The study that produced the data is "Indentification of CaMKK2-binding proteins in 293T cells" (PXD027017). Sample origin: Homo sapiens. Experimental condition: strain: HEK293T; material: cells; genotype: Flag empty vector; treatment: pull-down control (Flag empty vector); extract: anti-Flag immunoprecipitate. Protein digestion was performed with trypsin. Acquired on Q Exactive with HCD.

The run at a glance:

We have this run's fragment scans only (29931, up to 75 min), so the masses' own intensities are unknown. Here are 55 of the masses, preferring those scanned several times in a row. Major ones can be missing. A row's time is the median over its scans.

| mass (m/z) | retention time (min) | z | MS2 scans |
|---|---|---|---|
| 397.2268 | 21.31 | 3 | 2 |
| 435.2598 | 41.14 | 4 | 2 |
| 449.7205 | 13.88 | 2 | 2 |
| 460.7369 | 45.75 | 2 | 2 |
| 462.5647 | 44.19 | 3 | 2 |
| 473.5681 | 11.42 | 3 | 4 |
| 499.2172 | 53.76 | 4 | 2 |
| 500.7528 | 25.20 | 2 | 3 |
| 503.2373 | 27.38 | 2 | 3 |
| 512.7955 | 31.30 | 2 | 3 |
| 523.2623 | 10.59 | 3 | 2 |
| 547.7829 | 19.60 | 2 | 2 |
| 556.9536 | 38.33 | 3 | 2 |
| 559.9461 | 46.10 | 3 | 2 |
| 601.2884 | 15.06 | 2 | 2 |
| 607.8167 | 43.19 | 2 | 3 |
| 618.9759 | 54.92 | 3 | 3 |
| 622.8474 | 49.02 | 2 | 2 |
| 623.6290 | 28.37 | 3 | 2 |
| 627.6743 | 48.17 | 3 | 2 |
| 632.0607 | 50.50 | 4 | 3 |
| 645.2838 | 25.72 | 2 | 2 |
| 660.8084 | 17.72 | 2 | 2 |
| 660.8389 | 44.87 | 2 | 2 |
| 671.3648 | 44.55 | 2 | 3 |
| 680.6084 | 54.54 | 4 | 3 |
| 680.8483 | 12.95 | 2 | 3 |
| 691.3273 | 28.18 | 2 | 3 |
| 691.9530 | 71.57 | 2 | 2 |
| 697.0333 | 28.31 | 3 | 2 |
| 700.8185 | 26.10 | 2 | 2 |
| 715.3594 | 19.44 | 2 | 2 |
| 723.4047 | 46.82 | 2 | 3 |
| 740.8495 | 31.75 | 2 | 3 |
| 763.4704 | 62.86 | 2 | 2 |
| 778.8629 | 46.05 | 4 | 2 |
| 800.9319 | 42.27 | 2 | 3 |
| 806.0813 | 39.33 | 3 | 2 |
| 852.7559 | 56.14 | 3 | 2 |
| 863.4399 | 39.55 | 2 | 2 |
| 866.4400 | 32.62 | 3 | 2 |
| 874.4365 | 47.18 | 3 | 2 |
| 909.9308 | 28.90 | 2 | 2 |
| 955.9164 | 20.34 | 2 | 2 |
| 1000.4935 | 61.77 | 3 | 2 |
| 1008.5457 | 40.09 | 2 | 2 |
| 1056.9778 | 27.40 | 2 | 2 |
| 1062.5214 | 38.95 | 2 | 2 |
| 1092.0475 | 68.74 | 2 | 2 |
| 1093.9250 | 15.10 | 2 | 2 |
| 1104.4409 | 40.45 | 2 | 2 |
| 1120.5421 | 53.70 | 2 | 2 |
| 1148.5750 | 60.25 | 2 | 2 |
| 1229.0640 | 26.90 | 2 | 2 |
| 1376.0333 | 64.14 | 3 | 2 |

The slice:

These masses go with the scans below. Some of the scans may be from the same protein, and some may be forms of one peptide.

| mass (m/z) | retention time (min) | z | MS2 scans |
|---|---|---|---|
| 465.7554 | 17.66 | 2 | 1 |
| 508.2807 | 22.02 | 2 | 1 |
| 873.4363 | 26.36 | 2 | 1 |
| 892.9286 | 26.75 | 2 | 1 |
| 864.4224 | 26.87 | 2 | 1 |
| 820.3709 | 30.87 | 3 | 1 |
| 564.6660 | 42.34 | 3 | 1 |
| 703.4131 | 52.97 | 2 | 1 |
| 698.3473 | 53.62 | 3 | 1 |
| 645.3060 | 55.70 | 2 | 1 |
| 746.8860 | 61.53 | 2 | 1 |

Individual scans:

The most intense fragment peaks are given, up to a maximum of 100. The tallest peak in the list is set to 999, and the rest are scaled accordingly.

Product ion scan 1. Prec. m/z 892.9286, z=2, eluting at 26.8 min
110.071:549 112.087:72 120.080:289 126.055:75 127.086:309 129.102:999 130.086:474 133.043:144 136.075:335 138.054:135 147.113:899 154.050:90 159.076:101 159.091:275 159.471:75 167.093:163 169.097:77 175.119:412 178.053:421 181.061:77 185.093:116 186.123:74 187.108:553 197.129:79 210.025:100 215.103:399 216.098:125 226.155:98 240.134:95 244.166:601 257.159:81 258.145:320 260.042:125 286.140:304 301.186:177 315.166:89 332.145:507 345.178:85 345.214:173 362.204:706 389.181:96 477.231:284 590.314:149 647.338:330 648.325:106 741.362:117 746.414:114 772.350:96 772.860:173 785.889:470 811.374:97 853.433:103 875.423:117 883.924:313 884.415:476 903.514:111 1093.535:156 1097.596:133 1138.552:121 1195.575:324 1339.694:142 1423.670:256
Candidate: DVAC[Carbamidomethyl]GANH[Carbamidomethyl]TLVLDSQK
Confidence: likely, 75%
Competing matches: none of these - long shot, 25%
Peak annotations: 147.113 y_1, 362.204 y_3, 477.231 y_4, 590.314 y_5, 903.514 y_8, 1097.596 y_9, 1339.694 y_12, 785.889 y_14^2, 215.103 b_2, 286.140 b_3, 1423.670 b_13, 129.102 y_1-H2O, 130.086 y_1-NH3, 257.159 y_2-H2O, 345.178 y_3-NH3, 741.362 y_13-H2O^2, 811.374 b_15-NH3^2, 187.108 a_2, 258.145 a_3, 883.924 precursor-H2O^2, 884.415 precursor-NH3^2, 216.098 SQ internal, 110.071 H immonium, 133.043 C(cam) immonium

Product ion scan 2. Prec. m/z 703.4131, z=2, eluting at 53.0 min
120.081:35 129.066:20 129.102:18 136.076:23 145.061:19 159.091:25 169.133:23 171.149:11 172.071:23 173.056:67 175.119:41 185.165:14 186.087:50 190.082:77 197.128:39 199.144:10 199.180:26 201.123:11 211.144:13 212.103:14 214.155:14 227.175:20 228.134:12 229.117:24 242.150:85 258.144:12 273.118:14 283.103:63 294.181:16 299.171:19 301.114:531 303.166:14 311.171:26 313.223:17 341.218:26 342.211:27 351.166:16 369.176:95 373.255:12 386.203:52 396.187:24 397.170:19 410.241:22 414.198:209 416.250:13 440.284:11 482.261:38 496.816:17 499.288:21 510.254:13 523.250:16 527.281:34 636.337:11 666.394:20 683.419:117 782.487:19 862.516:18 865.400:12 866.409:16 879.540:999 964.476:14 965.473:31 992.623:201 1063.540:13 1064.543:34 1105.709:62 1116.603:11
Candidate: DGQILPVPNVVVR
Confidence: near certain, 99%
Competing matches: nothing close
Peak annotations: 175.119 y_1, 373.255 y_3, 683.419 y_6, 342.211 y_6^2, 782.487 y_7, 879.540 y_8, 992.623 y_9, 496.816 y_9^2, 1105.709 y_10, 173.056 b_2, 301.114 b_3, 414.198 b_4, 527.281 b_5, 666.394 y_6-NH3, 862.516 y_8-NH3, 283.103 b_3-H2O, 396.187 b_4-H2O, 397.170 b_4-NH3, 510.254 b_5-NH3, 145.061 a_2, 273.118 a_3, 386.203 a_4, 499.288 a_5, 169.133 PV-CO internal, 171.149 VV-CO internal, 186.087 GQ internal, 197.128 PV internal, 199.144 VV internal, 199.180 IL-CO internal, 211.144 LP internal, 212.103 PN internal, 214.155 QI-CO internal, 227.175 IL internal, 242.150 QI internal, 294.181 PVP internal, 299.171 GQI internal, 311.171 VPN internal, 410.241 VPNV internal

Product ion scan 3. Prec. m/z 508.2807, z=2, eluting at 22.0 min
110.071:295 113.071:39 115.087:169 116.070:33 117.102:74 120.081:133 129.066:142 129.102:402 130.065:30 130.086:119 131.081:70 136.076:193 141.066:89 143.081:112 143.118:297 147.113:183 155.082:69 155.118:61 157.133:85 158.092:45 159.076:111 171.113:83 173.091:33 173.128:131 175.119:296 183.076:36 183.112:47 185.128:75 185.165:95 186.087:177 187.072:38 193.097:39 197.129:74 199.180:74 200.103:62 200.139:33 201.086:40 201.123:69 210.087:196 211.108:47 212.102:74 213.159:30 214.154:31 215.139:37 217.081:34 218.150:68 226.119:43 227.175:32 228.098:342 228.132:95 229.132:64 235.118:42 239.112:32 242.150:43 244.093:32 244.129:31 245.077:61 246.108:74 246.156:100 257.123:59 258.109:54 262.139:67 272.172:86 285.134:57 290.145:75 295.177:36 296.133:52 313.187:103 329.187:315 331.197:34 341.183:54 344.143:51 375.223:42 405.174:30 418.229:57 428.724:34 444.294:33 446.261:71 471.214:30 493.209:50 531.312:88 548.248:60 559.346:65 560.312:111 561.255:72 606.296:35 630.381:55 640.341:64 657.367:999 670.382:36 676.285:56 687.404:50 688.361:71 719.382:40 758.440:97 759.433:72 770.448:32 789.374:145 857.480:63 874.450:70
Candidate: ASSLPGSLQR
Confidence: near certain, 99%
Competing matches: nothing close
Peak annotations: 175.119 y_1, 560.312 y_5, 657.367 y_6, 329.187 y_6^2, 770.448 y_7, 857.480 y_8, 159.076 b_2, 246.108 b_3, 158.092 y_1-NH3, 640.341 y_6-NH3, 141.066 b_2-H2O, 228.098 b_3-H2O, 341.183 b_4-H2O, 131.081 a_2
Likely also present: AADEVLAEAK (2+, m/z 508.77): 143.081 b_2, 147.113 y_1, 218.150 y_2, 258.109 b_3, 418.229 y_4, 531.312 y_5, 630.381 y_6, 874.450 y_8

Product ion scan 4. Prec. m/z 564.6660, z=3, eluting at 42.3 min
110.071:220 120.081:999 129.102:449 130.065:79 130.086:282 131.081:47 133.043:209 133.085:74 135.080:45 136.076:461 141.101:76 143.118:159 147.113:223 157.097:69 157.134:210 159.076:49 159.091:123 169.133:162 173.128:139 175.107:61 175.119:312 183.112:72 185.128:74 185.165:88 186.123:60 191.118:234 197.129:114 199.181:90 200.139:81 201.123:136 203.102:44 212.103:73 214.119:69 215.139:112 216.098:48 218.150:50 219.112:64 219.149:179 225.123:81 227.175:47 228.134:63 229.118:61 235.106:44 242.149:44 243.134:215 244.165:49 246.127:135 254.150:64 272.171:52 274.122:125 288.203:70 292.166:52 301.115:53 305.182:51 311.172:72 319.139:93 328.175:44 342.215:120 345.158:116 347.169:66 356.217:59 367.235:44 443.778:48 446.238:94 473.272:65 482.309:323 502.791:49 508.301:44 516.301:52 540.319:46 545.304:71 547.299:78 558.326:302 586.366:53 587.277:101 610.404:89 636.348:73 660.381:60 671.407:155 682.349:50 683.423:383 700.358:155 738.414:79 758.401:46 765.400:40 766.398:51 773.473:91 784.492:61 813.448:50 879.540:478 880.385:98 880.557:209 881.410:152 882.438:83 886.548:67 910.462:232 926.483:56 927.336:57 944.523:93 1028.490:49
Candidate: [Carbamidomethyl]-TKDGQILPVPNVVVR
Confidence: toss-up, 45%
Competing matches: TKD[Carbamidomethyl]GQILPVPNVVVR - long shot, 15%; TK[Carbamidomethyl]DGQILPVPNVVVR - long shot, 15%; none of these - long shot, 25%
The doubt is over which residue is modified.
Peak annotations, taking the likeliest candidate: 175.119 y_1, 586.366 y_5, 683.423 y_6, 342.215 y_6^2, 879.540 y_8, 159.076 b_1, 587.277 b_5, 700.358 b_6, 813.448 b_7, 660.381 b_12^2, 682.349 b_6-H2O, 545.304 b_10-NH3^2, 131.081 a_1

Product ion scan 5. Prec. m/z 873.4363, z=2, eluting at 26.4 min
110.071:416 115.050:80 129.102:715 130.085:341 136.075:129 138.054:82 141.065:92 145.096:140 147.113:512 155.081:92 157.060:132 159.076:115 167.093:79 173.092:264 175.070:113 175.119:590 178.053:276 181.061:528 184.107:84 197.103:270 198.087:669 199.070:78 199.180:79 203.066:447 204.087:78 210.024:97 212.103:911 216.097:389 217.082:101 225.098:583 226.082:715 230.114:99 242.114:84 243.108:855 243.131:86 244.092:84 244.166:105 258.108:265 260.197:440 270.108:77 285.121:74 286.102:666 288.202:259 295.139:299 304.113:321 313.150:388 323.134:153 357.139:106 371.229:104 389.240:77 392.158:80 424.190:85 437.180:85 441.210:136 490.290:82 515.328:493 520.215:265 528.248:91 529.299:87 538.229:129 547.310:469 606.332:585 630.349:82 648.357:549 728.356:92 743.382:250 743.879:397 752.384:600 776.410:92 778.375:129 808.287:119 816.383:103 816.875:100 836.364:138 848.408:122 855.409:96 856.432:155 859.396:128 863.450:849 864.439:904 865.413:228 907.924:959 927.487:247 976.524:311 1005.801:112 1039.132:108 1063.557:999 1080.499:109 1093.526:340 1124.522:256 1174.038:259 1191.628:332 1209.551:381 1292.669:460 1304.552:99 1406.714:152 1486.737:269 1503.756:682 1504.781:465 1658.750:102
Candidate: QNPNTQSLSQTGTELK
Confidence: near certain, 99%
Competing matches: nothing close
Peak annotations: 147.113 y_1, 260.197 y_2, 389.240 y_3, 490.290 y_4, 547.310 y_5, 648.357 y_6, 776.410 y_7, 863.450 y_8, 976.524 y_9, 1063.557 y_10, 1191.628 y_11, 1292.669 y_12, 1406.714 y_13, 1503.756 y_14, 752.384 y_14^2, 243.108 b_2, 129.102 y_1-H2O, 130.085 y_1-NH3, 371.229 y_3-H2O, 529.299 y_5-H2O, 630.349 y_6-H2O, 1486.737 y_14-NH3, 743.382 y_14-H2O^2, 743.879 y_14-NH3^2, 225.098 b_2-H2O, 226.082 b_2-NH3, 323.134 b_3-NH3, 437.180 b_4-NH3, 538.229 b_5-NH3, 865.413 b_8-H2O, 1080.499 b_10-H2O, 864.439 precursor-H2O^2, 141.065 TG-H2O internal, 159.076 TG internal, 184.107 NP-CO internal, 198.087 NT-H2O internal, 212.103 NP internal, 216.097 NT internal, 230.114 TQ internal, 295.139 PNT-H2O internal, 313.150 PNT internal, 441.210 PNTQ internal

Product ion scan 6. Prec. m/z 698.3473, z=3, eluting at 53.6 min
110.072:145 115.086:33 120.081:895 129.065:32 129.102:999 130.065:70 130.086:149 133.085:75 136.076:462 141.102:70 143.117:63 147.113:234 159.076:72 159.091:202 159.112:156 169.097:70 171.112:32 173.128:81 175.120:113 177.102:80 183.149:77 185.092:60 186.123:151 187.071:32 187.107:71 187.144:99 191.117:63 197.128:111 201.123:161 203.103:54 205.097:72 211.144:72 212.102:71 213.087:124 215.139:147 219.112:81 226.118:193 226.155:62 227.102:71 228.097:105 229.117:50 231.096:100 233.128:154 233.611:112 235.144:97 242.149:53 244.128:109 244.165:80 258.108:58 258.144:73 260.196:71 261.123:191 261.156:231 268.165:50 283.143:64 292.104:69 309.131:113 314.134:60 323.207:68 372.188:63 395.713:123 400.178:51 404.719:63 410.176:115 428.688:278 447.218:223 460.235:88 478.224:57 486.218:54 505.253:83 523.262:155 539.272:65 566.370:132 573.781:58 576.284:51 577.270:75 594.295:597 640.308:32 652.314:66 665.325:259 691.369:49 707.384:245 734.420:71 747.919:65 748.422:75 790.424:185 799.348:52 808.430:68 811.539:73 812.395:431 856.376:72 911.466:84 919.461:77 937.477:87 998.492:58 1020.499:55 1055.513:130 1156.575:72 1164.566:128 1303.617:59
Candidate: NH[Carbamidomethyl]TLALTETGSVFAFGENK
Confidence: toss-up, 40%
Competing matches: [Carbamidomethyl]-NHTLALTETGSVFAFGENK - long shot, 30%; none of these - long shot, 30%
The doubt is over which residue is modified.
Peak annotations, taking the likeliest candidate: 147.113 y_1, 261.156 y_2, 447.218 y_4, 665.325 y_6, 812.395 y_7, 911.466 y_8, 998.492 y_9, 1055.513 y_10, 1156.575 y_11, 309.131 b_2, 410.176 b_3, 523.262 b_4, 594.295 b_5, 707.384 b_6, 808.430 b_7, 404.719 b_7^2, 937.477 b_8, 129.102 y_1-H2O, 130.086 y_1-NH3, 244.128 y_2-NH3, 372.188 y_3-H2O, 292.104 b_2-NH3, 505.253 b_4-H2O, 576.284 b_5-H2O, 577.270 b_5-NH3, 790.424 b_7-H2O, 395.713 b_7-H2O^2, 919.461 b_8-H2O, 460.235 b_8-H2O^2, 1020.499 b_9-H2O, 539.272 b_10-H2O^2, 1164.566 b_11-H2O, 159.076 TG internal, 159.112 SV-CO internal, 169.097 SV-H2O internal, 177.102 FG-CO internal, 187.071 GE internal, 187.107 SV internal, 187.144 TL-CO internal, 191.117 FA-CO internal, 197.128 TL-H2O internal, 203.103 TE-CO internal, 205.097 FG internal, 213.087 TE-H2O internal, 215.139 TL internal, 219.112 FA internal, 231.096 TE internal, 110.072 H immonium, 120.081 F immonium

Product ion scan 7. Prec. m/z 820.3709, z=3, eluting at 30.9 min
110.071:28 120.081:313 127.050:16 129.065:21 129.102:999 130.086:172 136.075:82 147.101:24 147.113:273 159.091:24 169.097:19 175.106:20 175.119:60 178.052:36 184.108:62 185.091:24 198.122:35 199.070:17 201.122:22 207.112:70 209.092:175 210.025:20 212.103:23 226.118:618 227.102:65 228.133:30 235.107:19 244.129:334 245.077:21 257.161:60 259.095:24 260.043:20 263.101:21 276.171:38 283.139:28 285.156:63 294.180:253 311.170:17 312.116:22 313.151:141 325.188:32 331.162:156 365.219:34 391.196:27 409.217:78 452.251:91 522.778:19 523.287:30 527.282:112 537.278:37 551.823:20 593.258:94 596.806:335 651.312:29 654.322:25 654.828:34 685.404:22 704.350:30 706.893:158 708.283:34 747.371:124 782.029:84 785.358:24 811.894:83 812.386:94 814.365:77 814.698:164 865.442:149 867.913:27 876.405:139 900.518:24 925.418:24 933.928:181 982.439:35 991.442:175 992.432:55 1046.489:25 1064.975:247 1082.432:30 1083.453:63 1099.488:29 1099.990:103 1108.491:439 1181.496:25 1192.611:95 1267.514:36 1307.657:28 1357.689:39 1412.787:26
Candidate: DKSFDDEESVDGNRPSSAASAFK
Confidence: near certain, 99%
Competing matches: nothing close
Peak annotations: 147.113 y_1, 294.180 y_2, 365.219 y_3, 452.251 y_4, 523.287 y_5, 865.442 y_9, 1192.611 y_12, 596.806 y_12^2, 654.322 y_13^2, 747.371 y_15^2, 811.894 y_16^2, 933.928 y_18^2, 991.442 y_19^2, 1064.975 y_20^2, 1108.491 y_21^2, 782.029 y_22^3, 244.129 b_2, 331.162 b_3, 593.258 b_5, 708.283 b_6, 129.102 y_1-H2O, 130.086 y_1-NH3, 276.171 y_2-H2O, 925.418 y_18-NH3^2, 982.439 y_19-H2O^2, 1099.488 y_21-H2O^2, 226.118 b_2-H2O, 227.102 b_2-NH3, 313.151 b_3-H2O, 814.365 precursor-H2O^3, 814.698 precursor-NH3^3, 185.091 PS internal, 207.112 SF-CO internal, 235.107 SF internal, 245.077 DE internal, 259.095 EE internal, 263.101 FD internal, 120.081 F immonium, 654.828 y_13^2 isotope

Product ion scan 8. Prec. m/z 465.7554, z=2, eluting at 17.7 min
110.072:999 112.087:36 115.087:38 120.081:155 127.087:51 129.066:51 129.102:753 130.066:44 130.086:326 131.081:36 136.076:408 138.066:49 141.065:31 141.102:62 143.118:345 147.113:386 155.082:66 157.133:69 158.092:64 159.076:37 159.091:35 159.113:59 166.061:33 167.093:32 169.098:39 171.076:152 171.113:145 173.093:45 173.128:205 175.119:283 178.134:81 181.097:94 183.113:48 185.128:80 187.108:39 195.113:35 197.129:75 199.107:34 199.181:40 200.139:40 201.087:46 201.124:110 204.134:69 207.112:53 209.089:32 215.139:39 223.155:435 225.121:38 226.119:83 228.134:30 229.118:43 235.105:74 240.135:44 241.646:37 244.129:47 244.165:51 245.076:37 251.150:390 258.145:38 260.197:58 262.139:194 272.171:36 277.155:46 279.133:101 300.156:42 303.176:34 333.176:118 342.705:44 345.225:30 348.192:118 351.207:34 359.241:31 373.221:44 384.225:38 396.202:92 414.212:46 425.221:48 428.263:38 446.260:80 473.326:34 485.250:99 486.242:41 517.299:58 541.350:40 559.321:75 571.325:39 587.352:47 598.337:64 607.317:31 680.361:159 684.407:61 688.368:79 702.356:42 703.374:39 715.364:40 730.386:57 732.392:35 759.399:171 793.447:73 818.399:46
Candidate: QARELADK
Confidence: likely, 80%
Competing matches: none of these - long shot, 20%
Peak annotations: 147.113 y_1, 262.139 y_2, 333.176 y_3, 446.260 y_4, 485.250 b_4, 129.102 y_1-H2O, 130.086 y_1-NH3, 244.129 y_2-H2O, 112.087 R-NH3 immonium

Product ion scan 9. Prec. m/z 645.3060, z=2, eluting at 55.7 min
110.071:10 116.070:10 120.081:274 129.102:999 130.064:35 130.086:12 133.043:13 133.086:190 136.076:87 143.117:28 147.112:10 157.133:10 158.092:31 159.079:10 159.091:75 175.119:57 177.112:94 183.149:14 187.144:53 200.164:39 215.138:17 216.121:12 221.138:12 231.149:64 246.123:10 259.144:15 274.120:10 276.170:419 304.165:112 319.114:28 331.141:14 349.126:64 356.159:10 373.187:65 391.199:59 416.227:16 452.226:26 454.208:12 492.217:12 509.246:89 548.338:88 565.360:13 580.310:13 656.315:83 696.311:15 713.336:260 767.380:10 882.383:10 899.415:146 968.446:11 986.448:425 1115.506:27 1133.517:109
Candidate: [Carbamidomethyl]-VFSWGFGGYGR
Confidence: very likely, 85%
Competing matches: none of these - long shot, 15%
Peak annotations: 175.119 y_1, 452.226 y_4, 509.246 y_5, 656.315 y_6, 713.336 y_7, 899.415 y_8, 986.448 y_9, 1133.517 y_10, 304.165 b_2, 391.199 b_3, 158.092 y_1-NH3, 492.217 y_5-NH3, 696.311 y_7-NH3, 882.383 y_8-NH3, 968.446 y_9-H2O, 373.187 b_3-H2O, 129.102 a_1, 276.170 a_2, 246.123 SW-CO internal, 274.120 SW internal, 331.141 SWG internal, 120.081 F immonium, 136.076 Y immonium, 159.091 W immonium

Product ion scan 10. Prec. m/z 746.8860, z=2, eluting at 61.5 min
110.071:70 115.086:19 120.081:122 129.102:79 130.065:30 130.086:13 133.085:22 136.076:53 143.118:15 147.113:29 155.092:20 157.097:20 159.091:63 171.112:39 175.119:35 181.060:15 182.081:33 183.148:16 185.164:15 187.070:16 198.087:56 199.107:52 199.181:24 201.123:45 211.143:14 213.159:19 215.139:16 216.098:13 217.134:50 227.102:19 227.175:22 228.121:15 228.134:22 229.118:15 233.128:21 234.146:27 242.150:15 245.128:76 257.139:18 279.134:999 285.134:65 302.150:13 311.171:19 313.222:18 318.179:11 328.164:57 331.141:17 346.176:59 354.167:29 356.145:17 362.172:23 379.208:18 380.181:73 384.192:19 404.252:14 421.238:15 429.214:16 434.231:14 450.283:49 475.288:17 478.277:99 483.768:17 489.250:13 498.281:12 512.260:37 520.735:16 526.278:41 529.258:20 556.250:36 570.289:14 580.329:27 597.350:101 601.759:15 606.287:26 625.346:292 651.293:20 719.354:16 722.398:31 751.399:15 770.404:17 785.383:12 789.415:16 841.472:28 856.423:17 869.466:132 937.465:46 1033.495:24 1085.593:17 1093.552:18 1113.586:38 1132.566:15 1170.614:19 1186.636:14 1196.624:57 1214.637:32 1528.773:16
Candidate: VGAIHFPFPFTPY
Confidence: near certain, 99%
Competing matches: nothing close
Peak annotations: 182.081 y_1, 279.134 y_2, 380.181 y_3, 157.097 b_2, 228.134 b_3, 478.277 b_5, 625.346 b_6, 722.398 b_7, 869.466 b_8, 483.768 b_9^2, 1113.586 b_10, 1214.637 b_11, 362.172 y_3-H2O, 606.287 y_5-H2O, 1196.624 b_11-H2O, 129.102 a_2, 450.283 a_5, 597.350 a_6, 841.472 a_8, 1085.593 a_10, 1186.636 a_11, 171.112 TP-CO internal, 199.107 TP internal, 217.134 FP-CO internal, 242.150 GAI internal, 245.128 FP internal, 257.139 HF-CO internal, 285.134 HF internal, 328.164 PFT-H2O internal, 346.176 PFT internal, 379.208 GAIH internal, 489.250 FPFP internal, 529.258 HFPF internal, 110.071 H immonium, 120.081 F immonium, 136.076 Y immonium

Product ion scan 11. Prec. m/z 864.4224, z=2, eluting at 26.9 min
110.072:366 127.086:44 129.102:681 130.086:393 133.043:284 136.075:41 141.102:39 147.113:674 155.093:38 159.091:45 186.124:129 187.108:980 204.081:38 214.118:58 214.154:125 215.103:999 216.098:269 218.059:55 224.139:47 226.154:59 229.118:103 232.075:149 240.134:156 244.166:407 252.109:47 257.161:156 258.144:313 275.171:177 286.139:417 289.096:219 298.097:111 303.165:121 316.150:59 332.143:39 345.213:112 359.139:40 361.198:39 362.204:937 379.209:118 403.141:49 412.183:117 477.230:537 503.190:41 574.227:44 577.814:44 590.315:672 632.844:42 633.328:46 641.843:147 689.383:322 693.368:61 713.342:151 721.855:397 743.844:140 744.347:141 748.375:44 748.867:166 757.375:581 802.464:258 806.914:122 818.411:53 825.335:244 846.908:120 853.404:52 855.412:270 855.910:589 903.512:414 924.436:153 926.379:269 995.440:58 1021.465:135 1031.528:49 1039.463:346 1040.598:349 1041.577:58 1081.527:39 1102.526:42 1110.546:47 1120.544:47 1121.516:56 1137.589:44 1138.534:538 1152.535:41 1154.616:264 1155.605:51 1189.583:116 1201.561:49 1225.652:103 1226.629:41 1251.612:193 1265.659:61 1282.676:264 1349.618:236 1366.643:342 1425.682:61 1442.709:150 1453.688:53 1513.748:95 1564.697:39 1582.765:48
Candidate: DVAC[Carbamidomethyl]GANHTLVLDSQK
Confidence: near certain, 99%
Competing matches: nothing close
Peak annotations: 147.113 y_1, 275.171 y_2, 362.204 y_3, 477.230 y_4, 590.315 y_5, 689.383 y_6, 802.464 y_7, 903.512 y_8, 1154.616 y_10, 577.814 y_10^2, 1225.652 y_11, 1282.676 y_12, 641.843 y_12^2, 1442.709 y_13, 721.855 y_13^2, 1513.748 y_14, 757.375 y_14^2, 806.914 y_15^2, 215.103 b_2, 286.139 b_3, 503.190 b_5, 574.227 b_6, 825.335 b_8, 926.379 b_9, 1039.463 b_10, 1138.534 b_11, 1251.612 b_12, 1366.643 b_13, 1453.688 b_14, 129.102 y_1-H2O, 130.086 y_1-NH3, 257.161 y_2-H2O, 1137.589 y_10-NH3, 1265.659 y_12-NH3, 632.844 y_12-H2O^2, 633.328 y_12-NH3^2, 1425.682 y_13-NH3, 713.342 y_13-NH3^2, 748.375 y_14-H2O^2, 748.867 y_14-NH3^2, 1021.465 b_10-H2O, 1121.516 b_11-NH3, 1349.618 b_13-NH3, 1564.697 b_15-NH3, 187.108 a_2, 258.144 a_3, 855.412 precursor-H2O^2, 855.910 precursor-NH3^2, 204.081 AC[Carbamidomethyl]-CO internal, 216.098 SQ internal, 218.059 C[Carbamidomethyl]G internal, 229.118 LD internal, 232.075 AC[Carbamidomethyl] internal, 252.109 NH internal, 289.096 AC[Carbamidomethyl]G internal, 316.150 LDS internal, 403.141 C[Carbamidomethyl]GAN internal, 110.072 H immonium, 133.043 C(cam) immonium

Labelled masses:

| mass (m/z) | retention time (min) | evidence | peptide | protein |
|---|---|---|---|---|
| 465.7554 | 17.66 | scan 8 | QARELADK (uncertain) | RAB27B, if the peptide is right |
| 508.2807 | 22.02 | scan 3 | ASSLPGSLQR | CLASP2 |
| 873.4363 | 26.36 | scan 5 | QNPNTQSLSQTGTELK | DDX11L8 (or a close relative) |
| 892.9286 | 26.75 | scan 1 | DVAC[Carbamidomethyl]GANH[Carbamidomethyl]TLVLDSQK (uncertain) | RCC2, if the peptide is right |
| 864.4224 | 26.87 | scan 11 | DVAC[Carbamidomethyl]GANHTLVLDSQK | RCC2 |
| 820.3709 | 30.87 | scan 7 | DKSFDDEESVDGNRPSSAASAFK | CLASP2 |
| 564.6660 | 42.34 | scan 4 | [Carbamidomethyl]-TKDGQILPVPNVVVR (only a guess) | RCC2, if the peptide is right |
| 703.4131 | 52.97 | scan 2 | DGQILPVPNVVVR | RCC2 |
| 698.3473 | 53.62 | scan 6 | NH[Carbamidomethyl]TLALTETGSVFAFGENK (only a guess) | RCC2, if the peptide is right |
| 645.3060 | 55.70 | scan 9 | [Carbamidomethyl]-VFSWGFGGYGR | RCC2 |
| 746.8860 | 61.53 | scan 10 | VGAIHFPFPFTPY | DDX11L8 (or a close relative) |

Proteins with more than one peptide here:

- Scans 2, 9 and 11: 3 peptides of Protein RCC2 (RCC2, Q9P258). These scans cover residues 321-349 and 351-361 of its 522 residues. Scans 1, 4 and 6 may belong here too.
- Scans 3 and 7: 2 peptides of CLIP-associating protein 2 (CLASP2, O75122). These scans cover residues 6-28 and 358-367 of its 1294 residues.
- Scans 5 and 10: 2 peptides of Putative ATP-dependent DNA helicase DDX11-like protein 8 (DDX11L8, A8MPP1). These scans cover residues 8-20 and 463-478 of its 907 residues. Each could also come from a close relative.